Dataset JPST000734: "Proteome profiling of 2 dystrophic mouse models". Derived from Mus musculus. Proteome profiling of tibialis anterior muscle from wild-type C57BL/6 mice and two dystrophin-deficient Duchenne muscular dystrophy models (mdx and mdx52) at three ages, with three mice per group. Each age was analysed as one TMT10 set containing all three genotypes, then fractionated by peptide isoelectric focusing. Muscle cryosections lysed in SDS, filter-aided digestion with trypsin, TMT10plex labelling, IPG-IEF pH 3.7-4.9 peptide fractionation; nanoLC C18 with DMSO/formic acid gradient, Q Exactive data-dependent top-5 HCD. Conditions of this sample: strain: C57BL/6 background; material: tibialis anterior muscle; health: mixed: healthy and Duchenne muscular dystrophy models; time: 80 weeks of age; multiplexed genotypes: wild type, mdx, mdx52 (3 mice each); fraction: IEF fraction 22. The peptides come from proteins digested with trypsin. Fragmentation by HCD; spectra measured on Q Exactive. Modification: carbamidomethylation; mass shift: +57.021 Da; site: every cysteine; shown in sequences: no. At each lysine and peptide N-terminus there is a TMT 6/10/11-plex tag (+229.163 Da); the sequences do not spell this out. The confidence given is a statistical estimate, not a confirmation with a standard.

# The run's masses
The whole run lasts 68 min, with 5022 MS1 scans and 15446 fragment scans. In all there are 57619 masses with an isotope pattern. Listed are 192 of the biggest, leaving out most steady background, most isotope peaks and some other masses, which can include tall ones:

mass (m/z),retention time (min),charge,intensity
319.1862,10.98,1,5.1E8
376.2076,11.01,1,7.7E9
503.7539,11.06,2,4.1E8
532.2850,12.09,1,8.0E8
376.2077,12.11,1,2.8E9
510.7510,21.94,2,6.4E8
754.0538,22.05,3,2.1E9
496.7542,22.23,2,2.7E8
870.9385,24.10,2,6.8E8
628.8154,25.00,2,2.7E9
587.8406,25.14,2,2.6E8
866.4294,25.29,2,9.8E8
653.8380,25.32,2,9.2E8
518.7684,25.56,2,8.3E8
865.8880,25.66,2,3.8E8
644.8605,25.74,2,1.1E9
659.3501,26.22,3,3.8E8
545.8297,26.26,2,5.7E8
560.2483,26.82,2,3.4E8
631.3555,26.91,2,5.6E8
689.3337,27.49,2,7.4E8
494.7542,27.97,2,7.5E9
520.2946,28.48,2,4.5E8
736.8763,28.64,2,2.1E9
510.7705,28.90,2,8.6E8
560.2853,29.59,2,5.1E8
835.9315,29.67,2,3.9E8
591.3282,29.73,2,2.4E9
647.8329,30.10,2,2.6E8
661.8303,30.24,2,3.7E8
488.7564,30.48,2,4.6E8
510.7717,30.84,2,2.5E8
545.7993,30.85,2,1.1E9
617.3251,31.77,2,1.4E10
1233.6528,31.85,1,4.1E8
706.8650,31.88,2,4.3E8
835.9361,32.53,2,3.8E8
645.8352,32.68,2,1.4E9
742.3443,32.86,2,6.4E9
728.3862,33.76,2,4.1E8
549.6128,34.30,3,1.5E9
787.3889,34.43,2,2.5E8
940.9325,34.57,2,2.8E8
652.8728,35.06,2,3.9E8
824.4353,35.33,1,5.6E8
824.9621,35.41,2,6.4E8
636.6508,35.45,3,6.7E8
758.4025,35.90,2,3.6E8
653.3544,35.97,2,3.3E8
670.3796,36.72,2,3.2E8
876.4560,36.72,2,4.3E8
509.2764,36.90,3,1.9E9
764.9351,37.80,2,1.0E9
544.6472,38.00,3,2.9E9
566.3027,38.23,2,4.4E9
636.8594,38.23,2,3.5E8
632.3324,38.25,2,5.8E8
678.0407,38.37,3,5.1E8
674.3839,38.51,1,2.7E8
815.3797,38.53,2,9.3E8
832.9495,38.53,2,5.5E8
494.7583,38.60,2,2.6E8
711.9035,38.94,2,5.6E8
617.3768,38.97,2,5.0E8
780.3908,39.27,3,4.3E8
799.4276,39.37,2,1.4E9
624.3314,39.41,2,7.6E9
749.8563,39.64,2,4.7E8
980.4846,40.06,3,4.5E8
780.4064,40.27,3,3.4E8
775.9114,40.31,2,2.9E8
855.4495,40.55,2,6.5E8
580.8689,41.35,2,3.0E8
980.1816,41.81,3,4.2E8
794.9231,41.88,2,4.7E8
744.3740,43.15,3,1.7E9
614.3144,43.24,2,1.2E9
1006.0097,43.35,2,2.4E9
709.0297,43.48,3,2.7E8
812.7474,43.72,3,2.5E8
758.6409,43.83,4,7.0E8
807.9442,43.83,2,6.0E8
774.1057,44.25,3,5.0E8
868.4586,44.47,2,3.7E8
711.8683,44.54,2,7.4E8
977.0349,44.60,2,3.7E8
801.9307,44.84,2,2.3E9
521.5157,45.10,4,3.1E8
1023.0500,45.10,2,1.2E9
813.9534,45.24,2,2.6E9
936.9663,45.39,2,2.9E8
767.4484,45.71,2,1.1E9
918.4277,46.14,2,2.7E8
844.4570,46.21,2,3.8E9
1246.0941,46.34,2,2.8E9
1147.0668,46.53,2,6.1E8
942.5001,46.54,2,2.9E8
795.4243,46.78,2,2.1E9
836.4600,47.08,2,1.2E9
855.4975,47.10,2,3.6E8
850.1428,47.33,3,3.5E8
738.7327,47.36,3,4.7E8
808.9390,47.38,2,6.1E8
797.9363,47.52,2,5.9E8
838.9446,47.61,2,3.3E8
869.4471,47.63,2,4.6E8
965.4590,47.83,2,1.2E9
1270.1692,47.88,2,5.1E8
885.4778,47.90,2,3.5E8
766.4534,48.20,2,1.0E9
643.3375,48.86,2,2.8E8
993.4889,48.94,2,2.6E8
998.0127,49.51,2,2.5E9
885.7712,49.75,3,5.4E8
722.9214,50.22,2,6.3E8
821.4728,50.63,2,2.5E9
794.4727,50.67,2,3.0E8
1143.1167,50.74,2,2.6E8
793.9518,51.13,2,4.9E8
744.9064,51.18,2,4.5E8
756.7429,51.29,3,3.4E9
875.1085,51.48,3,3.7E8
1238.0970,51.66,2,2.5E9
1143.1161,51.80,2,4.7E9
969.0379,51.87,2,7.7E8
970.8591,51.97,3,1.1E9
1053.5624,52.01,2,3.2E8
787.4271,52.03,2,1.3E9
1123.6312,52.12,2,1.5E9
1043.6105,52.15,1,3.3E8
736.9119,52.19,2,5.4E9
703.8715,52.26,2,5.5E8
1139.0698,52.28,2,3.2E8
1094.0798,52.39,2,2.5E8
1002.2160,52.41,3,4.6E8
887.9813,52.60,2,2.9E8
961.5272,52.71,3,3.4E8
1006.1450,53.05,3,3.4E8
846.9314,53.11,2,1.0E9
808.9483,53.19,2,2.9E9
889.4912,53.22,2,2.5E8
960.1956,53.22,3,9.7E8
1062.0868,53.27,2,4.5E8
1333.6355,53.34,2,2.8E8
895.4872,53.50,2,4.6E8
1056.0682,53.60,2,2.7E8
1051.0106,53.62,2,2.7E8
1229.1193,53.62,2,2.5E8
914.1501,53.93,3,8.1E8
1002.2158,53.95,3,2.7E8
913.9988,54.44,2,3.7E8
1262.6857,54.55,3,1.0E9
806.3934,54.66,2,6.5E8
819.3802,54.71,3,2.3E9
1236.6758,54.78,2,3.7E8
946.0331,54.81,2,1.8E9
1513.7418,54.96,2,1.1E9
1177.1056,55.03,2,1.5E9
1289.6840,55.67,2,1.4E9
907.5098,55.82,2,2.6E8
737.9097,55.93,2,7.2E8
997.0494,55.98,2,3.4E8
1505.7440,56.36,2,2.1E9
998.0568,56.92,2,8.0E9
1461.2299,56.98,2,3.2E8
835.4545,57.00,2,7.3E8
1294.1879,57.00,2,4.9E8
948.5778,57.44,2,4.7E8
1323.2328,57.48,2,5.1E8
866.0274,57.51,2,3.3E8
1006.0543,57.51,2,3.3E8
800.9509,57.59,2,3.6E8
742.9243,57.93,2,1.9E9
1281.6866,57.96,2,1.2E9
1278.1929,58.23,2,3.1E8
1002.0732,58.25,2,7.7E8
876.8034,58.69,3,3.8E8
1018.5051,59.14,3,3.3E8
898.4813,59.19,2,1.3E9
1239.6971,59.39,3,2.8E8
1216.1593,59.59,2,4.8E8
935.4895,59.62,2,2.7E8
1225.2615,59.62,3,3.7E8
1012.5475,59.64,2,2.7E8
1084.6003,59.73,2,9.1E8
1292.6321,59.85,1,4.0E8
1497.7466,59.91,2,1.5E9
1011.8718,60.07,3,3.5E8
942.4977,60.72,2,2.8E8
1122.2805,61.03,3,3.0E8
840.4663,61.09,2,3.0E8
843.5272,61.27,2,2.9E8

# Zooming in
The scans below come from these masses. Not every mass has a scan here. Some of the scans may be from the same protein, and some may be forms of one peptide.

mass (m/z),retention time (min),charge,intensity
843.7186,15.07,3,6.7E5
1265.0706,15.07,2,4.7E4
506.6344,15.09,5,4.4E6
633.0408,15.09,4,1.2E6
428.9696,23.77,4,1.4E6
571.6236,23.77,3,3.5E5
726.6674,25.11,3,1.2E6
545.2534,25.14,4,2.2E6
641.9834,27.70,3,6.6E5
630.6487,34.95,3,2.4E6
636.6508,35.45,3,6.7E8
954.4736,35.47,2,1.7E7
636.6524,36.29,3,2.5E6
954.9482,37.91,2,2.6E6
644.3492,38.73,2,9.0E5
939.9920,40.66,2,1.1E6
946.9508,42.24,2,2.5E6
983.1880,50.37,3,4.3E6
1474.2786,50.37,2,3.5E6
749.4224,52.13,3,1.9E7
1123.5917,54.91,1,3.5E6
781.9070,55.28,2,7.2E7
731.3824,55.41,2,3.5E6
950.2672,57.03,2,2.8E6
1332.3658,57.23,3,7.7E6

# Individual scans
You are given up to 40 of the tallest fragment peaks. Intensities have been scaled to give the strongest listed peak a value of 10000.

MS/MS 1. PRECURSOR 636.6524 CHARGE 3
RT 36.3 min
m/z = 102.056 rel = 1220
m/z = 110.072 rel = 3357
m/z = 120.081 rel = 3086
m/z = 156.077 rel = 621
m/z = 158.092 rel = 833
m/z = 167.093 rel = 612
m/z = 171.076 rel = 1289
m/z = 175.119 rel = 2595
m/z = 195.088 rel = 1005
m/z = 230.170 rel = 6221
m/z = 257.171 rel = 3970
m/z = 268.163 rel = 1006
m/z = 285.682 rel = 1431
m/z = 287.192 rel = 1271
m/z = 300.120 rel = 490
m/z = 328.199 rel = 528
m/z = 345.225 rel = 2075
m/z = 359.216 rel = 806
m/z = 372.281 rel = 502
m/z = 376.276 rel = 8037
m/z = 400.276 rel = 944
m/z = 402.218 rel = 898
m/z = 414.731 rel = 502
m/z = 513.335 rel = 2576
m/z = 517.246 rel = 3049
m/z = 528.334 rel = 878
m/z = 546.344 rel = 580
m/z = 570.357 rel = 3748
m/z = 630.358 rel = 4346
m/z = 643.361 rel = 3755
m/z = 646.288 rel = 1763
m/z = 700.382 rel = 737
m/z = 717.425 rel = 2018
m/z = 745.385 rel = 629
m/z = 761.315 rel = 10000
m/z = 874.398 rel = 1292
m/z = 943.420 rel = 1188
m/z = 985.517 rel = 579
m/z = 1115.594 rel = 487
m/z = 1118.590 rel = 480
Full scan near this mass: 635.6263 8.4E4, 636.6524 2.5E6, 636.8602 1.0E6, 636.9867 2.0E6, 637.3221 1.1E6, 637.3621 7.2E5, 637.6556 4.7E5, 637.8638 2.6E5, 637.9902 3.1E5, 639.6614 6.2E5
Proposed sequence: GDDEDISTEFGHK
Est. probability: 99%
Competing matches: none in contention
Annotated peaks: 761.315 is b5; 376.276 is y1; 230.170 is whole tag; 257.171 is y2^2; 570.357 is y3; 110.072 is imm(H); 120.081 is imm(F); 517.246 is b3; 513.335 is y2; 717.425 is y4; 646.288 is b4; 285.682 is y3^2; 874.398 is b6; 287.192 is b1; 102.056 is imm(E); 943.420 is b7-H2O; 195.088 is GH internal; 402.218 is b2; 359.216 is y4^2; 167.093 is GH-CO internal; 414.731 is y5-H2O^2

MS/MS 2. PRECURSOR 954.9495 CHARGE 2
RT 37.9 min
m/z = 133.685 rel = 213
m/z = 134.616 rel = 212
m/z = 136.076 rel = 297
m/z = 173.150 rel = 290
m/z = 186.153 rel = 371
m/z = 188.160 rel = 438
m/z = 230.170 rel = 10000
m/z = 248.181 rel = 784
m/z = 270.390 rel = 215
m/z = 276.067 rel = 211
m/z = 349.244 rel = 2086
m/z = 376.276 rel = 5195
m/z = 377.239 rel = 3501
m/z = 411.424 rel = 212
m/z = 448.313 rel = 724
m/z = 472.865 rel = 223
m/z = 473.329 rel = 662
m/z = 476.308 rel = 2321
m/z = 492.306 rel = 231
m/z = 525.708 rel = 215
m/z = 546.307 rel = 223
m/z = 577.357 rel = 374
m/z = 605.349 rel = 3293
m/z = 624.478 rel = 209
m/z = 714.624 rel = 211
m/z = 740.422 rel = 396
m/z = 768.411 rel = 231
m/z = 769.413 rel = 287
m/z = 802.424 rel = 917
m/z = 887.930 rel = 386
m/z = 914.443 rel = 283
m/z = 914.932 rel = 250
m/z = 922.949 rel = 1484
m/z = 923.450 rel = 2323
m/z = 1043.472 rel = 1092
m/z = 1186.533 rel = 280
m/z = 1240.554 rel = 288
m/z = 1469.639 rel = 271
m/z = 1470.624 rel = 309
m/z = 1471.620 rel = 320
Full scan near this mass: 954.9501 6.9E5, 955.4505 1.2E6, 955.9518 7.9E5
Proposed sequence: FVEYCDM(+15.99)NNDK
Est. probability: 99%
Competing matches: none in contention
Annotated peaks: 230.170 is whole tag; 376.276 is y1; 377.239 is b1; 605.349 is b3; 923.450 is prec-CH4SO^2 13C; 476.308 is b2; 349.244 is a1; 922.949 is prec-CH4SO^2; 1043.472 is b6; 802.424 is y5-CH4SO; 448.313 is a2; 740.422 is a4; 577.357 is a3; 136.076 is imm(Y); 1240.554 is y8-CH4SO; 768.411 is b4; 276.067 is CD internal

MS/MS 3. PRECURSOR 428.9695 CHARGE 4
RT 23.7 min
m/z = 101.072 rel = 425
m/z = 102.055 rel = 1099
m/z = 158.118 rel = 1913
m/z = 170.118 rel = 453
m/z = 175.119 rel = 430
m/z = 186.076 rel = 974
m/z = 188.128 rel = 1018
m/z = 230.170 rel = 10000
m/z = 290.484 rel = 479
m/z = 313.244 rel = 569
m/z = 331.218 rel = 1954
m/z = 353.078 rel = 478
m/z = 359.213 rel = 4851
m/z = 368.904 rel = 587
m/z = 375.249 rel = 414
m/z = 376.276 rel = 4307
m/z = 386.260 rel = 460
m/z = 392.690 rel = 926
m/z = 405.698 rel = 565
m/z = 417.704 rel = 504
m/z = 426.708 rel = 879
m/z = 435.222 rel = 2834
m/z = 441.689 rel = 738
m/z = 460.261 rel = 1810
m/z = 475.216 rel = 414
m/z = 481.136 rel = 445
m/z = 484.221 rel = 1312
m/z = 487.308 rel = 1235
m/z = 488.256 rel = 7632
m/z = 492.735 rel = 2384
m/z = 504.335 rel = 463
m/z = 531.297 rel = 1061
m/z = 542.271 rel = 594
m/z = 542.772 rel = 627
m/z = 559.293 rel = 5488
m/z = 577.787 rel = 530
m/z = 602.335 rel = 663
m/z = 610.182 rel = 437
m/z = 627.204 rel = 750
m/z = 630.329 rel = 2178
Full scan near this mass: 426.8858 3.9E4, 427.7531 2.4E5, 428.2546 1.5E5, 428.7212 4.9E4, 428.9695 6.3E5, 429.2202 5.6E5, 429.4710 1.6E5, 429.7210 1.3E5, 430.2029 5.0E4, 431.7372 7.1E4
Proposed sequence: EEAAVDAQQQK with a calcium ion in place of two protons (+37.947 Da); the site is not settled
Est. probability: 90%
Competing matches: none in contention
Annotated peaks: 230.170 is whole tag; 488.256 is b2; 559.293 is b3; 359.213 is b1; 376.276 is y1; 492.735 is y6^2; 630.329 is b4; 331.218 is a1; 460.261 is a2; 484.221 is y6-NH3^2; 487.308 is y2-NH3; 102.055 is imm(E); 531.297 is a3; 602.335 is a4; 542.772 is y7^2 13C; 542.271 is y7^2; 577.787 is y8^2; 353.078 is D(+37.95)AQ internal; 504.335 is y2; 481.136 is D(+37.95)AQQ internal; 101.072 is imm(Q)

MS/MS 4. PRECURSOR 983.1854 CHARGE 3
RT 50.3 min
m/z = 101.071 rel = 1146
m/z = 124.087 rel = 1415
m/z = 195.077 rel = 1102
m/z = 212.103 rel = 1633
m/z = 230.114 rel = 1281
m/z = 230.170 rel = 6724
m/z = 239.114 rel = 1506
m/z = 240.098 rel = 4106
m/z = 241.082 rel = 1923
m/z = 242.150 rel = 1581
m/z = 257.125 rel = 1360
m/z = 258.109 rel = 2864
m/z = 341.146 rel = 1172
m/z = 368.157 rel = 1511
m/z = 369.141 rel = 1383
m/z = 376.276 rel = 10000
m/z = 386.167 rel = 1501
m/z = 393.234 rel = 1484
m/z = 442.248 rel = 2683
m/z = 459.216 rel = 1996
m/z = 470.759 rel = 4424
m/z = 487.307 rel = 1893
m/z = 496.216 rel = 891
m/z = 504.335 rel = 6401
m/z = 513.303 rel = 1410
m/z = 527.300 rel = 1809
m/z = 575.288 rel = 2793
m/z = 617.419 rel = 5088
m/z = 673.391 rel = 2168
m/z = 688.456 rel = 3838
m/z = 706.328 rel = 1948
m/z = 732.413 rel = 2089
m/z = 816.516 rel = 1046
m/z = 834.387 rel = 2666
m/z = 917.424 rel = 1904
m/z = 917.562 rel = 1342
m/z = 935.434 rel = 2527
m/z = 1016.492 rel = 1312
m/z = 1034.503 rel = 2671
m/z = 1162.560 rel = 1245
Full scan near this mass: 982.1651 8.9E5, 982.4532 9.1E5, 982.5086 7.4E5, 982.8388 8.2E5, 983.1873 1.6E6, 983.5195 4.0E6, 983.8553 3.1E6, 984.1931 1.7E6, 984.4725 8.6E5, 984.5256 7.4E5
Proposed sequence: SEEMQTVQQEQILQETQALQK
Est. probability: 99%
Competing matches: none in contention
Annotated peaks: 376.276 is y1; 230.170 is whole tag; 504.335 is y2; 617.419 is y3; 240.098 is QE-H2O internal; 688.456 is y4; 258.109 is QE internal; 575.288 is b3; 1034.503 is b7; 834.387 is b5; 935.434 is b6; 706.328 is b4; 917.424 is b6-H2O; 487.307 is y2-NH3; 212.103 is QT-H2O internal; 242.150 is QI internal; 368.157 is QQE-H2O internal; 386.167 is QQE internal; 257.125 is QQ internal; 917.562 is y6; 1016.492 is b7-H2O; 230.114 is QT internal; 1162.560 is b8; 101.071 is imm(Q); 816.516 is y5

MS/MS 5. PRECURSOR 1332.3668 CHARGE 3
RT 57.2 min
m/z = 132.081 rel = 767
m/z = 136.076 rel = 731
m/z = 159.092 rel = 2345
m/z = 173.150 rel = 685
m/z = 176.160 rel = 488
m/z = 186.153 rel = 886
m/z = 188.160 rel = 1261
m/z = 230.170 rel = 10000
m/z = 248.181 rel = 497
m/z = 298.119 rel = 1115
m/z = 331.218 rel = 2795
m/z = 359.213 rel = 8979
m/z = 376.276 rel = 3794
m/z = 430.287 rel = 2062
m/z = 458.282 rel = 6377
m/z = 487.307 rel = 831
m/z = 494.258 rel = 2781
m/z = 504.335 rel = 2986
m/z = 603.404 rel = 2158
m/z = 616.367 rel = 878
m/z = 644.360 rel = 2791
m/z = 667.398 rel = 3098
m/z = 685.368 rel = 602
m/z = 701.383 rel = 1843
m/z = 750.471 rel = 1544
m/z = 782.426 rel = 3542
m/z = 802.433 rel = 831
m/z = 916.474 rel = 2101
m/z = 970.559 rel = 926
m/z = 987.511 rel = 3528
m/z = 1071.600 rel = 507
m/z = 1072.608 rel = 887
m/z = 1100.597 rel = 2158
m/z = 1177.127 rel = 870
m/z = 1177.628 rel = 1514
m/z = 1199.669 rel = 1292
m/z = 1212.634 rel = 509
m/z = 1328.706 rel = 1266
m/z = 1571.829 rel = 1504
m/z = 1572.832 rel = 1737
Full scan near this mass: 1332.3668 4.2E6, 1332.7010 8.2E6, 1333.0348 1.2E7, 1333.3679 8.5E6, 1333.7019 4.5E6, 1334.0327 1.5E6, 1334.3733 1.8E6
Proposed sequence: EVWGTNALVEWQPPKDDGNSEITGYFVQK
Est. probability: 99%
Competing matches: none in contention
Annotated peaks: 230.170 is whole tag; 359.213 is b1; 458.282 is b2; 376.276 is y1; 782.426 is PPKDD internal; 987.511 is b7; 667.398 is PPKD internal; 504.335 is y2; 331.218 is a1; 644.360 is b3; 159.092 is imm(W); 603.404 is y3; 1100.597 is b8; 916.474 is b6; 430.287 is a2; 701.383 is b4; 1572.832 is y12 13C; 750.471 is y4; 1177.628 is y17^2 13C; 1571.829 is y12; 1199.669 is b9; 1328.706 is b10; 970.559 is y6; 616.367 is a3; 1177.127 is y17^2; 487.307 is y2-NH3; 802.433 is b5; 136.076 is imm(Y); 685.368 is PKDD internal; 1212.634 is b17^2; 1071.600 is y7

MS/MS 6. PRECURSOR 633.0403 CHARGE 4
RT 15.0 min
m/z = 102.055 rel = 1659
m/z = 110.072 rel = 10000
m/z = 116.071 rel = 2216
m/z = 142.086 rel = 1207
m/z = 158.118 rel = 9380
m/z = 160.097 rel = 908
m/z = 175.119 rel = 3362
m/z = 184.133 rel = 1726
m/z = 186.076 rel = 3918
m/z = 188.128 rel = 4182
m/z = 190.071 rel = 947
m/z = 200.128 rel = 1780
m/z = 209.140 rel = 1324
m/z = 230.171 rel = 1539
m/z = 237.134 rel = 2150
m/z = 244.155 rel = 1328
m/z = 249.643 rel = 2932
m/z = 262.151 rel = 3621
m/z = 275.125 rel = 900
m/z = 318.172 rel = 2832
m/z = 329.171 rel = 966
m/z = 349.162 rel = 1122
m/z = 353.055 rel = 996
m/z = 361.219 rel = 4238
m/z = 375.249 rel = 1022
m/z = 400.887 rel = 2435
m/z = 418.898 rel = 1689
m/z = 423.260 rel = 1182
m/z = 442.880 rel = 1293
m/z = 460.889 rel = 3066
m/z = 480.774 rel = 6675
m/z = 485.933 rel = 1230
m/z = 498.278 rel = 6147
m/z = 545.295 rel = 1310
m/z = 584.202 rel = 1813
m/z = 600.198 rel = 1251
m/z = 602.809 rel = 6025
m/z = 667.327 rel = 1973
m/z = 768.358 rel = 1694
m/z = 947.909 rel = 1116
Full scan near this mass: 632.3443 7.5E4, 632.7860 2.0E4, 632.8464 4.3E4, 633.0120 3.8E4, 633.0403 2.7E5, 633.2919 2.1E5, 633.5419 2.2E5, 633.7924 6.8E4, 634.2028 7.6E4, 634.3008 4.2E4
Proposed sequence: KEEDEDESDEDDHHVSR
Est. probability: 99%
Competing matches: none in contention
Annotated peaks: 110.072 is imm(H); 480.774 is b4^2; 498.278 is y4; 602.809 is b6^2; 361.219 is y3; 262.151 is y2; 175.119 is y1; 249.643 is y4^2; 318.172 is y5^2; 237.134 is HV internal; 667.327 is b7^2; 768.358 is b9^2; 102.055 is imm(E); 230.171 is whole tag; 209.140 is HV-CO internal; 545.295 is b5^2; 423.260 is b3^2; 947.909 is b12^2; 275.125 is HH internal

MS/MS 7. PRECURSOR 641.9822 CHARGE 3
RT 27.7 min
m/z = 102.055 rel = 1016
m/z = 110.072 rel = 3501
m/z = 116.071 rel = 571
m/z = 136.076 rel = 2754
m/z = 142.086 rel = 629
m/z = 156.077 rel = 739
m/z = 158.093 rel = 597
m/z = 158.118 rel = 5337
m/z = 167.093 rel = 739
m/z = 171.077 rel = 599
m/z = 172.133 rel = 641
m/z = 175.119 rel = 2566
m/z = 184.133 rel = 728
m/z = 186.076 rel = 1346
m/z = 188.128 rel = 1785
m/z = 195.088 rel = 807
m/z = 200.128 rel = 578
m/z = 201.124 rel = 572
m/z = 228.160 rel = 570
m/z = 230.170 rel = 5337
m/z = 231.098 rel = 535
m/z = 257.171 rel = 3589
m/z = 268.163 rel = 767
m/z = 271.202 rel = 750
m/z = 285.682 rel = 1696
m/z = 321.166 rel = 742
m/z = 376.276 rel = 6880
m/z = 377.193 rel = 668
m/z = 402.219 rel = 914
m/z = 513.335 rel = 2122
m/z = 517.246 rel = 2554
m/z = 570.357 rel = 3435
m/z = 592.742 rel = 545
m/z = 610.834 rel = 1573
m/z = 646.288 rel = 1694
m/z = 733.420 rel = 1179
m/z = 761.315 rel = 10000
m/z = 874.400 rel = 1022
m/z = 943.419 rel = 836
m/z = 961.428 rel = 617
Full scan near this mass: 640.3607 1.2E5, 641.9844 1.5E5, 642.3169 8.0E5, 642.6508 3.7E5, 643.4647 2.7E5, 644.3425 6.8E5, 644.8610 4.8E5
Proposed sequence: unassigned

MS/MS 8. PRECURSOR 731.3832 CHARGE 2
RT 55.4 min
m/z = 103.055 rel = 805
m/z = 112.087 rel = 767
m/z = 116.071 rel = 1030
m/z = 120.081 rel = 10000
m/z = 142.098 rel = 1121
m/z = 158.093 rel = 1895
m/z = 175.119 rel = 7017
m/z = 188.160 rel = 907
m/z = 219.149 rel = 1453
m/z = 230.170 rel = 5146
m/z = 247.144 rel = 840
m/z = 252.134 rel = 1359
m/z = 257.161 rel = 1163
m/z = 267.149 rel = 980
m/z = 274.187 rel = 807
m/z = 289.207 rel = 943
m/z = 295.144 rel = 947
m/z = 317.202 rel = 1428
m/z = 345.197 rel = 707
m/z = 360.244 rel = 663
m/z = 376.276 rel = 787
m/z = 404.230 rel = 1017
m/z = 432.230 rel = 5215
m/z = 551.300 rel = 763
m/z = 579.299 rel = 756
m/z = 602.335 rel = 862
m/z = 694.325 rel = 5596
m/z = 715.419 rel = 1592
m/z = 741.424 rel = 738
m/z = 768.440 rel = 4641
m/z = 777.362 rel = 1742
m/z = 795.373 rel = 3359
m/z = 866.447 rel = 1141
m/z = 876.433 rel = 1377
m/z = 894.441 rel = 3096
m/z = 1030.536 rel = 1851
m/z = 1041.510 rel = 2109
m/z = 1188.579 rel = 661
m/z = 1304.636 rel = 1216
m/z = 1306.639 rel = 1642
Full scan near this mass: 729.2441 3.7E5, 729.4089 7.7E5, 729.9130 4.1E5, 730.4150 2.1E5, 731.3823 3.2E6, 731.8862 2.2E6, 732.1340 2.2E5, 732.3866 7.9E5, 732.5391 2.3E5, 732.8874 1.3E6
Proposed sequence: SDFDTVFFVR
Est. probability: 99%
Competing matches: none in contention
Annotated peaks: 120.081 is imm(F); 175.119 is y1; 694.325 is b4; 432.230 is b2; 230.170 is whole tag; 768.440 is y6; 795.373 is b5; 894.441 is b6; 1041.510 is b7; 158.093 is y1-NH3; 1030.536 is y8; 777.362 is b5-H2O; 219.149 is VF-CO internal; 317.202 is b1; 876.433 is b6-H2O; 257.161 is y2-NH3; 866.447 is y7-NH3; 404.230 is a2; 267.149 is FF-CO internal; 295.144 is FF internal; 289.207 is a1; 247.144 is VF internal; 274.187 is y2; 112.087 is imm(R-NH3); 551.300 is a3; 579.299 is b3; 1188.579 is b8

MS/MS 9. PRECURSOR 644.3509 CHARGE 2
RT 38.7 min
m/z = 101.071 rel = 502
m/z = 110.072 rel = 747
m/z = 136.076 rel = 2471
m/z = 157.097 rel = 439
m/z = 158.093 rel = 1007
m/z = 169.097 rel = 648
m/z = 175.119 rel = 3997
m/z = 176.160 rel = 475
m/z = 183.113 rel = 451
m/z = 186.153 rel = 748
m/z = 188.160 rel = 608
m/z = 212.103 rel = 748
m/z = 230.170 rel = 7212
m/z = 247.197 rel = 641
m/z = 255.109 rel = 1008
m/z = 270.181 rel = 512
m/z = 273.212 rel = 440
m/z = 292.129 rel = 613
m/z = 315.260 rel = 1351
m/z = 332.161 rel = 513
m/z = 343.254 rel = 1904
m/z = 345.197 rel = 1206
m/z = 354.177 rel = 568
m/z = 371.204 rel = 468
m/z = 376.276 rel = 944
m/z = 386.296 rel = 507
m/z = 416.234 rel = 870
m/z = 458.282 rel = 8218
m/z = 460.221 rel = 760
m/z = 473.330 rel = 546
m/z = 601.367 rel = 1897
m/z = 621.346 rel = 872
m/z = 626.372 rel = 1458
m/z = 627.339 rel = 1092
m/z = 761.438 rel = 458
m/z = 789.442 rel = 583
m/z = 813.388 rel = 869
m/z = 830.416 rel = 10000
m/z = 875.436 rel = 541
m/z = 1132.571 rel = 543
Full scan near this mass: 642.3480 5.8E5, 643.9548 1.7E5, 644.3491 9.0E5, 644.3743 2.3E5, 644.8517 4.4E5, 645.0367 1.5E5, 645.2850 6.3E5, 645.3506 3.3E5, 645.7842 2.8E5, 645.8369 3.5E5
Proposed sequence: LDPAYQVD(-18.01)R
Est. probability: 90%
Competing matches: none in contention
Annotated peaks: 830.416 is y7; 458.282 is b2; 230.170 is whole tag; 175.119 is y1; 136.076 is imm(Y); 343.254 is b1; 626.372 is b4; 315.260 is a1; 255.109 is y2-NH3; 158.093 is y1-NH3; 813.388 is y7-NH3; 460.221 is PAYQ internal; 169.097 is PA internal; 292.129 is YQ internal; 789.442 is b5; 354.177 is y3-NH3; 332.161 is PAY internal; 101.071 is imm(Q); 371.204 is y3; 761.438 is a5

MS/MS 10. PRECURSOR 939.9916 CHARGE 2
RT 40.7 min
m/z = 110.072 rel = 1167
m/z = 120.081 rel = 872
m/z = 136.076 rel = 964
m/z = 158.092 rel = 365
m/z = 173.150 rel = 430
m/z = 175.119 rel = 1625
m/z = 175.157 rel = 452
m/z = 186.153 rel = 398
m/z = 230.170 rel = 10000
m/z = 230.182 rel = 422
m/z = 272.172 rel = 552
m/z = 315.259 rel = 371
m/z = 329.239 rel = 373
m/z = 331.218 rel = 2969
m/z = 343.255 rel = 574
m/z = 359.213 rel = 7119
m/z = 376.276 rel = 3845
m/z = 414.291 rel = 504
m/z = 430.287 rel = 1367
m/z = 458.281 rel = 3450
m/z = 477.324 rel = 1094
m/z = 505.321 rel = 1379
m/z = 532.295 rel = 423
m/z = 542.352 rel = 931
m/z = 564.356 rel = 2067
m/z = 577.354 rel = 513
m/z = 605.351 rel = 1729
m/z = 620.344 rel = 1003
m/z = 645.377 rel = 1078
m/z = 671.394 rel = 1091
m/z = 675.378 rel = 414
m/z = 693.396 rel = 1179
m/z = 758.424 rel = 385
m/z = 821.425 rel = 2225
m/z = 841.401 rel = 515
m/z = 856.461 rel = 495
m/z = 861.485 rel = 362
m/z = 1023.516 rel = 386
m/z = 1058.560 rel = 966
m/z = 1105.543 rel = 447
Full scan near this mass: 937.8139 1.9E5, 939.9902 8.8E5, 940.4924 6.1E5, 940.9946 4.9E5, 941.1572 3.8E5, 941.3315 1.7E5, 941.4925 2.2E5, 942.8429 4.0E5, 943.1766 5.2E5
Proposed sequence: EVFTDTTYESTK
Est. probability: 99%
Competing matches: none in contention
Annotated peaks: 230.170 is whole tag; 359.213 is b1; 376.276 is y1; 458.281 is b2; 331.218 is a1; 821.425 is b5; 564.356 is y3; 605.351 is b3; 430.287 is a2; 693.396 is y4; 477.324 is y2; 1058.560 is y7; 136.076 is imm(Y); 120.081 is imm(F); 577.354 is a3; 856.461 is y5; 1023.516 is b7

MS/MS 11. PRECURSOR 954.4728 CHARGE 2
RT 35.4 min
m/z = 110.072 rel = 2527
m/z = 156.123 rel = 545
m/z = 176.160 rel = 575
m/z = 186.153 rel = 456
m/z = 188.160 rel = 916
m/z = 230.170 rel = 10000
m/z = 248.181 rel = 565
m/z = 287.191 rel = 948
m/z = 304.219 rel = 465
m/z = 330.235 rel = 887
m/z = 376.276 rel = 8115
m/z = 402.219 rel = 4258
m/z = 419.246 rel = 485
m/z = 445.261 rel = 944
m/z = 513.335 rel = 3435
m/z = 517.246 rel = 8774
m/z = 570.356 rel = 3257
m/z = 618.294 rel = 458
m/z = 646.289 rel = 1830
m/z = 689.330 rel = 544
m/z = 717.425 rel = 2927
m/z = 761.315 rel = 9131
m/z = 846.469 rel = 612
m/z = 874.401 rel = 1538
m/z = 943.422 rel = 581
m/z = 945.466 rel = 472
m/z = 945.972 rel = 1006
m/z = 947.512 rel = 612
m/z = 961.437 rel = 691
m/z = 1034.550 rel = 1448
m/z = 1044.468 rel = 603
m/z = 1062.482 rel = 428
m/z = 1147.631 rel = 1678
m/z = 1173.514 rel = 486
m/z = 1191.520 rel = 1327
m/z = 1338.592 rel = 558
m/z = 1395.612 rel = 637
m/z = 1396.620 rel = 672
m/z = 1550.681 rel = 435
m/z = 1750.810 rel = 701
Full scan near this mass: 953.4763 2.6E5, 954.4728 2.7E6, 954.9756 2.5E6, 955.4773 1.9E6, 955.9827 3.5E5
The same neutral mass as scan 1, at another charge. Shared peaks include scan 1's b3, b4, b5, b6, y1, y2, y3 and y4.
Proposed sequence: GDDEDISTEFGHK
Est. probability: 99%
Competing matches: none in contention
Annotated peaks: 230.170 is whole tag; 761.315 is b5; 517.246 is b3; 376.276 is y1; 402.219 is b2; 513.335 is y2; 570.356 is y3; 717.425 is y4; 110.072 is imm(H); 646.289 is b4; 1147.631 is y8; 874.401 is b6; 1034.550 is y7; 1191.520 is b9; 945.972 is prec-H2O^2 13C; 287.191 is b1; 961.437 is b7; 1396.620 is b11 13C; 1395.612 is b11; 947.512 is y6; 846.469 is y5; 1044.468 is b8-H2O; 943.422 is b7-H2O; 1338.592 is b10; 1173.514 is b9-H2O; 945.466 is prec-H2O^2; 618.294 is a4; 1062.482 is b8

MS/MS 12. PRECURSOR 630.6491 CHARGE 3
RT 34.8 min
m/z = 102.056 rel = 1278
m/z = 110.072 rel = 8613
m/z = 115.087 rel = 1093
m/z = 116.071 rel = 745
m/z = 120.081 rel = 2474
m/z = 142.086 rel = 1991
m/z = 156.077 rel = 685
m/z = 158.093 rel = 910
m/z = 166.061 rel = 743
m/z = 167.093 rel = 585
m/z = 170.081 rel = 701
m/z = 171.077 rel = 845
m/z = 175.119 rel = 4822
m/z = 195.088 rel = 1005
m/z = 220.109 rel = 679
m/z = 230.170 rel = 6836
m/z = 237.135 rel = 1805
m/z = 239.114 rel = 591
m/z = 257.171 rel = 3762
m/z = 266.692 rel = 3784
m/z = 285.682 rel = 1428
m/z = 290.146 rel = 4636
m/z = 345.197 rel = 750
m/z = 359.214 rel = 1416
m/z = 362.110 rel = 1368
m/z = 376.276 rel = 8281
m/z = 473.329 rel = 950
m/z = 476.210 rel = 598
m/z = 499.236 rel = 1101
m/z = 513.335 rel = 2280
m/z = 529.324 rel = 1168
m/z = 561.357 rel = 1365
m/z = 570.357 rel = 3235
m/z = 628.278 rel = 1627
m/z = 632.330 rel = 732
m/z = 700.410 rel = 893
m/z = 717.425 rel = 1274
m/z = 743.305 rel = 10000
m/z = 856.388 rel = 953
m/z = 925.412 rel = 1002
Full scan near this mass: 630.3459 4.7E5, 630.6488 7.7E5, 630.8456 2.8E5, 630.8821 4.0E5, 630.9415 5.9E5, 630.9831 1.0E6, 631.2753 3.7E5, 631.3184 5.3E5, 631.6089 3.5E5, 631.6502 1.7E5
Proposed sequence: GD(-18.01)DEDISTEFGHK
Est. probability: 45%
Competing matches: GDD(-18.01)EDISTEFGHK, probability 45%
Annotated peaks (best match): 743.305 is b5; 110.072 is imm(H); 376.276 is y1; 230.170 is whole tag; 257.171 is y2^2; 570.357 is y3; 120.081 is imm(F); 513.335 is y2; 628.278 is b4; 285.682 is y3^2; 359.214 is y4^2; 102.056 is imm(E); 717.425 is y4; 499.236 is b3; 195.088 is GH internal; 925.412 is b7-H2O; 856.388 is b6; 167.093 is GH-CO internal

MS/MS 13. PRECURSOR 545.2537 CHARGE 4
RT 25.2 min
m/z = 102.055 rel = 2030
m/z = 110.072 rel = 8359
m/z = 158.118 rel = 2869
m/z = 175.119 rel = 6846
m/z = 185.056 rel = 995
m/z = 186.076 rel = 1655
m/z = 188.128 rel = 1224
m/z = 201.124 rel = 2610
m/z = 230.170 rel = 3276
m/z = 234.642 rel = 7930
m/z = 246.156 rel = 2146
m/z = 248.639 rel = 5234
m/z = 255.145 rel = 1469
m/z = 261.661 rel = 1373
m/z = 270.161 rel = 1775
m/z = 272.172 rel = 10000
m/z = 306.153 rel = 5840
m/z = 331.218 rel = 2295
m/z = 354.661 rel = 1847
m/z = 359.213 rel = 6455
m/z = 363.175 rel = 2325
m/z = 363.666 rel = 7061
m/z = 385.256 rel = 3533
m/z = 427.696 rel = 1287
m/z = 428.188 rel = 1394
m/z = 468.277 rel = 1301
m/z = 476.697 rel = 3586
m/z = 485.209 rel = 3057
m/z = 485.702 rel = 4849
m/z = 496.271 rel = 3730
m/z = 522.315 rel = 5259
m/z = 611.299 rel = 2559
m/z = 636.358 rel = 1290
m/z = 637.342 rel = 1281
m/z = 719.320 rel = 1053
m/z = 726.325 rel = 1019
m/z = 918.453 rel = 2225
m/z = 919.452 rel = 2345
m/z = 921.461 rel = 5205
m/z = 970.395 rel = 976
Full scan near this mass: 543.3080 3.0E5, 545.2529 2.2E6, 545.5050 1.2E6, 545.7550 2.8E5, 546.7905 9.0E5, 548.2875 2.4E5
Proposed sequence: EHDN(+0.98)EDLGDSAENHLPR
Est. probability: 95%
Competing matches: none in contention
Annotated peaks: 272.172 is y2; 110.072 is imm(H); 363.666 is b4^2; 175.119 is y1; 359.213 is b1; 306.153 is b3^2; 522.315 is y4; 248.639 is b2^2; 485.702 is b6^2; 496.271 is b2; 476.697 is b6-H2O^2; 385.256 is y3; 230.170 is whole tag; 611.299 is b3; 331.218 is a1; 102.055 is imm(E); 354.661 is b4-H2O^2; 255.145 is y2-NH3; 428.188 is b5^2; 261.661 is y4^2; 468.277 is a2; 636.358 is y5; 726.325 is b4; 970.395 is b6

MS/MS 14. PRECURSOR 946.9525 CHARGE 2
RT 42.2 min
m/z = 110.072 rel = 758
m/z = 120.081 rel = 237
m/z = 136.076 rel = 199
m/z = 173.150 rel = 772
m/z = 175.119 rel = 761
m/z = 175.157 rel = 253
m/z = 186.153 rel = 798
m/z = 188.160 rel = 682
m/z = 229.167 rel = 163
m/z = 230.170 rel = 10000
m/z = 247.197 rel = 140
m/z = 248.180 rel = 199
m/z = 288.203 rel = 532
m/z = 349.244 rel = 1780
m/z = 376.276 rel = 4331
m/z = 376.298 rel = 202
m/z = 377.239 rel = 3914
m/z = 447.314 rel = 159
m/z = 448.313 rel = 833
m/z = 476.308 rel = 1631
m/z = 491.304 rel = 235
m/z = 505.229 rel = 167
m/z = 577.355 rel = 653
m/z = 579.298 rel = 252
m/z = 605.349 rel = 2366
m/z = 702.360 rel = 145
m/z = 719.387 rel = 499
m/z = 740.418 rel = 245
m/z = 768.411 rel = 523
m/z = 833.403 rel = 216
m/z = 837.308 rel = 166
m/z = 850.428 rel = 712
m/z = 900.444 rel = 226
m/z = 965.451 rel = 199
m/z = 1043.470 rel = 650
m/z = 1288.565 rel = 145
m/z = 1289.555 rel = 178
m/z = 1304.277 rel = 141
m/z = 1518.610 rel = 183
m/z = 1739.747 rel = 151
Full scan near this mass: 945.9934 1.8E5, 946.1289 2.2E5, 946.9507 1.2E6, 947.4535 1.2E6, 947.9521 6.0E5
Compared with scan 2, this peptide measures about 15.99 Da lighter. Recurring here: that scan's b1, b2, b3, b4, b6 and y1.
Proposed sequence: FVEYCDMNNDK
Est. probability: 99%
Competing matches: none in contention
Annotated peaks: 230.170 is whole tag; 376.276 is y1; 377.239 is b1; 605.349 is b3; 349.244 is a1; 476.308 is b2; 448.313 is a2; 850.428 is y5; 577.355 is a3; 1043.470 is b6; 768.411 is b4; 719.387 is y4; 740.418 is a4; 120.081 is imm(F); 491.304 is y2; 833.403 is y5-NH3; 965.451 is y6; 136.076 is imm(Y); 702.360 is y4-NH3; 1288.565 is b8

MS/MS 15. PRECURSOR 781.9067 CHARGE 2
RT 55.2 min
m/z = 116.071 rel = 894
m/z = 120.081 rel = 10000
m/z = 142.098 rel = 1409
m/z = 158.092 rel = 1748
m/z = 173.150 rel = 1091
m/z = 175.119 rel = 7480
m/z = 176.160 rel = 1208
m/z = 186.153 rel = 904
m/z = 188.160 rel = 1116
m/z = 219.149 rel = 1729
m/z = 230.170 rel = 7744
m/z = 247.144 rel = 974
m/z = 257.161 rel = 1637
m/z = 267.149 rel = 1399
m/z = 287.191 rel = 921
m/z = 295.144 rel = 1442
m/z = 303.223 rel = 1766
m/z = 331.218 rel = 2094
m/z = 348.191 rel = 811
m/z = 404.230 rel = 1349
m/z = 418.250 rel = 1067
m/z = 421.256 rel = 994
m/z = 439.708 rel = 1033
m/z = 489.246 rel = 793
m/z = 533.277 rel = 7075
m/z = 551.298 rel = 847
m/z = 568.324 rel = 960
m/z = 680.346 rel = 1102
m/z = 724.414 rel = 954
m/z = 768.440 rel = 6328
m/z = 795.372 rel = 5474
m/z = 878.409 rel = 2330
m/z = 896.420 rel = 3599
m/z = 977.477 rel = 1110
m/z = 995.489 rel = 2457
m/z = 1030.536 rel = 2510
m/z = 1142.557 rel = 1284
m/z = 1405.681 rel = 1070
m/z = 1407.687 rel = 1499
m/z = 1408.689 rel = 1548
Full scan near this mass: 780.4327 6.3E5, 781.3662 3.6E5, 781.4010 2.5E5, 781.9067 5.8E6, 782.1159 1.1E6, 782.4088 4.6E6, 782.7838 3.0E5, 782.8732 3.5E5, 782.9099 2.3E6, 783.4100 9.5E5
Compared with scan 8, the neutral mass is about 101.05 Da heavier. The peaks in common include that scan's y1, y6 and y8. Moved by the same mass: that scan's b1 to 418.250 (b2 here), b2 to 533.277 (b3 here), b3 to 680.346 (b4 here), b4 to 795.372 (b5 here), b5 to 896.420 (b6 here).
Proposed sequence: TSDFDTVFFVR
Est. probability: 99%
Competing matches: none in contention
Annotated peaks: 120.081 is imm(F); 230.170 is whole tag; 175.119 is y1; 533.277 is b3; 768.440 is y6; 795.372 is b5; 896.420 is b6; 1030.536 is y8; 995.489 is b7; 878.409 is b6-H2O; 331.218 is b1; 303.223 is a1; 158.092 is y1-NH3; 219.149 is VF-CO internal; 257.161 is y2-NH3; 295.144 is FF internal; 267.149 is FF-CO internal; 404.230 is y3-NH3; 1142.557 is b8; 977.477 is b7-H2O; 680.346 is b4; 418.250 is b2; 421.256 is y3; 247.144 is VF internal; 568.324 is y4; 551.298 is y4-NH3; 348.191 is TVF internal

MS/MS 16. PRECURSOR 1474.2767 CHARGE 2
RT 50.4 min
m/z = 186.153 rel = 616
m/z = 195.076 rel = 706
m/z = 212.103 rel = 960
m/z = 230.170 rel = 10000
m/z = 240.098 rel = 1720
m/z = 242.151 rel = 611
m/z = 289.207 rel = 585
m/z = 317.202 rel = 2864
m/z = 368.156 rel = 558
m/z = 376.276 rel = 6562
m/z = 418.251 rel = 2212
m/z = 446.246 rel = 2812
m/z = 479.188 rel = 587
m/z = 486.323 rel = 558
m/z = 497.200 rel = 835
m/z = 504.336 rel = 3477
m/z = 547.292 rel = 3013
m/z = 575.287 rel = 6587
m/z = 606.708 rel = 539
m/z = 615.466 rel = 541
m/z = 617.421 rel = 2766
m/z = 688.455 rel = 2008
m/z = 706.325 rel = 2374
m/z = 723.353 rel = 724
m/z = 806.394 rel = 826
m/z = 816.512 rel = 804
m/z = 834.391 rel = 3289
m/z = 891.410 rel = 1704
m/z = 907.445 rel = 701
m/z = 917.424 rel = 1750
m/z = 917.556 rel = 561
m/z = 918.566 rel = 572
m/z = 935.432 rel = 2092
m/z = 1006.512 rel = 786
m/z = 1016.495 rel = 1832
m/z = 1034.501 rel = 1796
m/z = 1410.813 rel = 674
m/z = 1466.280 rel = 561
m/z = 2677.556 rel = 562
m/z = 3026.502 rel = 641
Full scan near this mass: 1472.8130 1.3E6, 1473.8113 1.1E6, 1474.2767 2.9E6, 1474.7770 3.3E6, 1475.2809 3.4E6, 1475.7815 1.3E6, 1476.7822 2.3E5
The same neutral mass as scan 4, in a different charge state and at about the same time. Recurring here: that scan's b6, b7, y1, y2, y3, y4, y5 and y6.
Proposed sequence: SEEMQTVQQEQILQETQALQK
Est. probability: 99%
Competing matches: none in contention
Annotated peaks: 230.170 is whole tag; 575.287 is b3; 376.276 is y1; 504.336 is y2; 834.391 is b5; 547.292 is a3; 317.202 is b1; 446.246 is b2; 617.421 is y3; 706.325 is b4; 418.251 is a2; 935.432 is b6; 688.455 is y4; 1016.495 is b7-H2O; 1034.501 is b7; 917.424 is b6-H2O; 806.394 is a5; 816.512 is y5; 1006.512 is a7; 907.445 is a6; 242.151 is QI internal; 289.207 is a1; 918.566 is y6 13C; 917.556 is y6; 486.323 is y2-H2O

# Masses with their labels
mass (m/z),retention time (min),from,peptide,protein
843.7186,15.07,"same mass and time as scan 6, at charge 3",KEEDEDESDEDDHHVSR,Hrc
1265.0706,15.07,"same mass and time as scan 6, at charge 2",KEEDEDESDEDDHHVSR,Hrc
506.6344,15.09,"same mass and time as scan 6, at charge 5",KEEDEDESDEDDHHVSR,Hrc
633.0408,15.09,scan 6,KEEDEDESDEDDHHVSR,Hrc
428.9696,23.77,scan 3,EEAAVDAQQQK with a calcium ion in place of two protons (+37.947 Da) (unlocalised),Plec
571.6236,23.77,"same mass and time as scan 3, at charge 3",EEAAVDAQQQK + a calcium ion in place of two protons (+37.947 Da) (site open),Plec
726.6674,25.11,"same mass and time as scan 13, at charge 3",EHDN(+0.98)EDLGDSAENHLPR,Hrc
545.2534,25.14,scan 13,EHDN(+0.98)EDLGDSAENHLPR,Hrc
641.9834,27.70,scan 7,not assigned,-
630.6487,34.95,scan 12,GD(-18.01)DEDISTEFGHK (site uncertain),Hrc
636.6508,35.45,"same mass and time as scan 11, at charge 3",GDDEDISTEFGHK,Hrc
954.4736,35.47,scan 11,GDDEDISTEFGHK,Hrc
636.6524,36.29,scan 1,GDDEDISTEFGHK,Hrc
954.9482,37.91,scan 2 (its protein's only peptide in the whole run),FVEYCDM(+15.99)NNDK,Smoc2 (rests on one peptide)
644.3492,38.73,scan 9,LDPAYQVD(-18.01)R,Mybpc2
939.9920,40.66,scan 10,EVFTDTTYESTK,Mybpc2
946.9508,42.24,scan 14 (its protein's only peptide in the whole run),FVEYCDMNNDK,Smoc2 (rests on one peptide)
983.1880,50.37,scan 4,SEEMQTVQQEQILQETQALQK,Plec
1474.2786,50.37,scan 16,SEEMQTVQQEQILQETQALQK,Plec
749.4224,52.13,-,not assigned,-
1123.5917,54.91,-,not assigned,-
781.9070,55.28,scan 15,TSDFDTVFFVR,Mybpc2
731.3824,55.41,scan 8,SDFDTVFFVR,Mybpc2
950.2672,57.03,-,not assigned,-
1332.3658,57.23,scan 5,EVWGTNALVEWQPPKDDGNSEITGYFVQK,Mybpc2

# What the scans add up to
- Scans 1, 6, 11, 12 and 13: 3 peptides of Histidine-rich calcium-binding protein (Hrc, Q9WVE4). These scans cover residues 120-136, 317-333 and 468-480 of its 738 residues.
- Scans 3, 4 and 16: 2 peptides of Plectin (Plec, Q9QXS1). These scans cover residues 1550-1560 and 2618-2638 of its 4691 residues.
- Scans 5, 8, 9, 10 and 15: 5 peptides of Myosin-binding protein C, fast-type (Mybpc2, Q5XKE0). These scans cover residues 257-265, 686-697, 885-895 and 938-966 of its 1136 residues.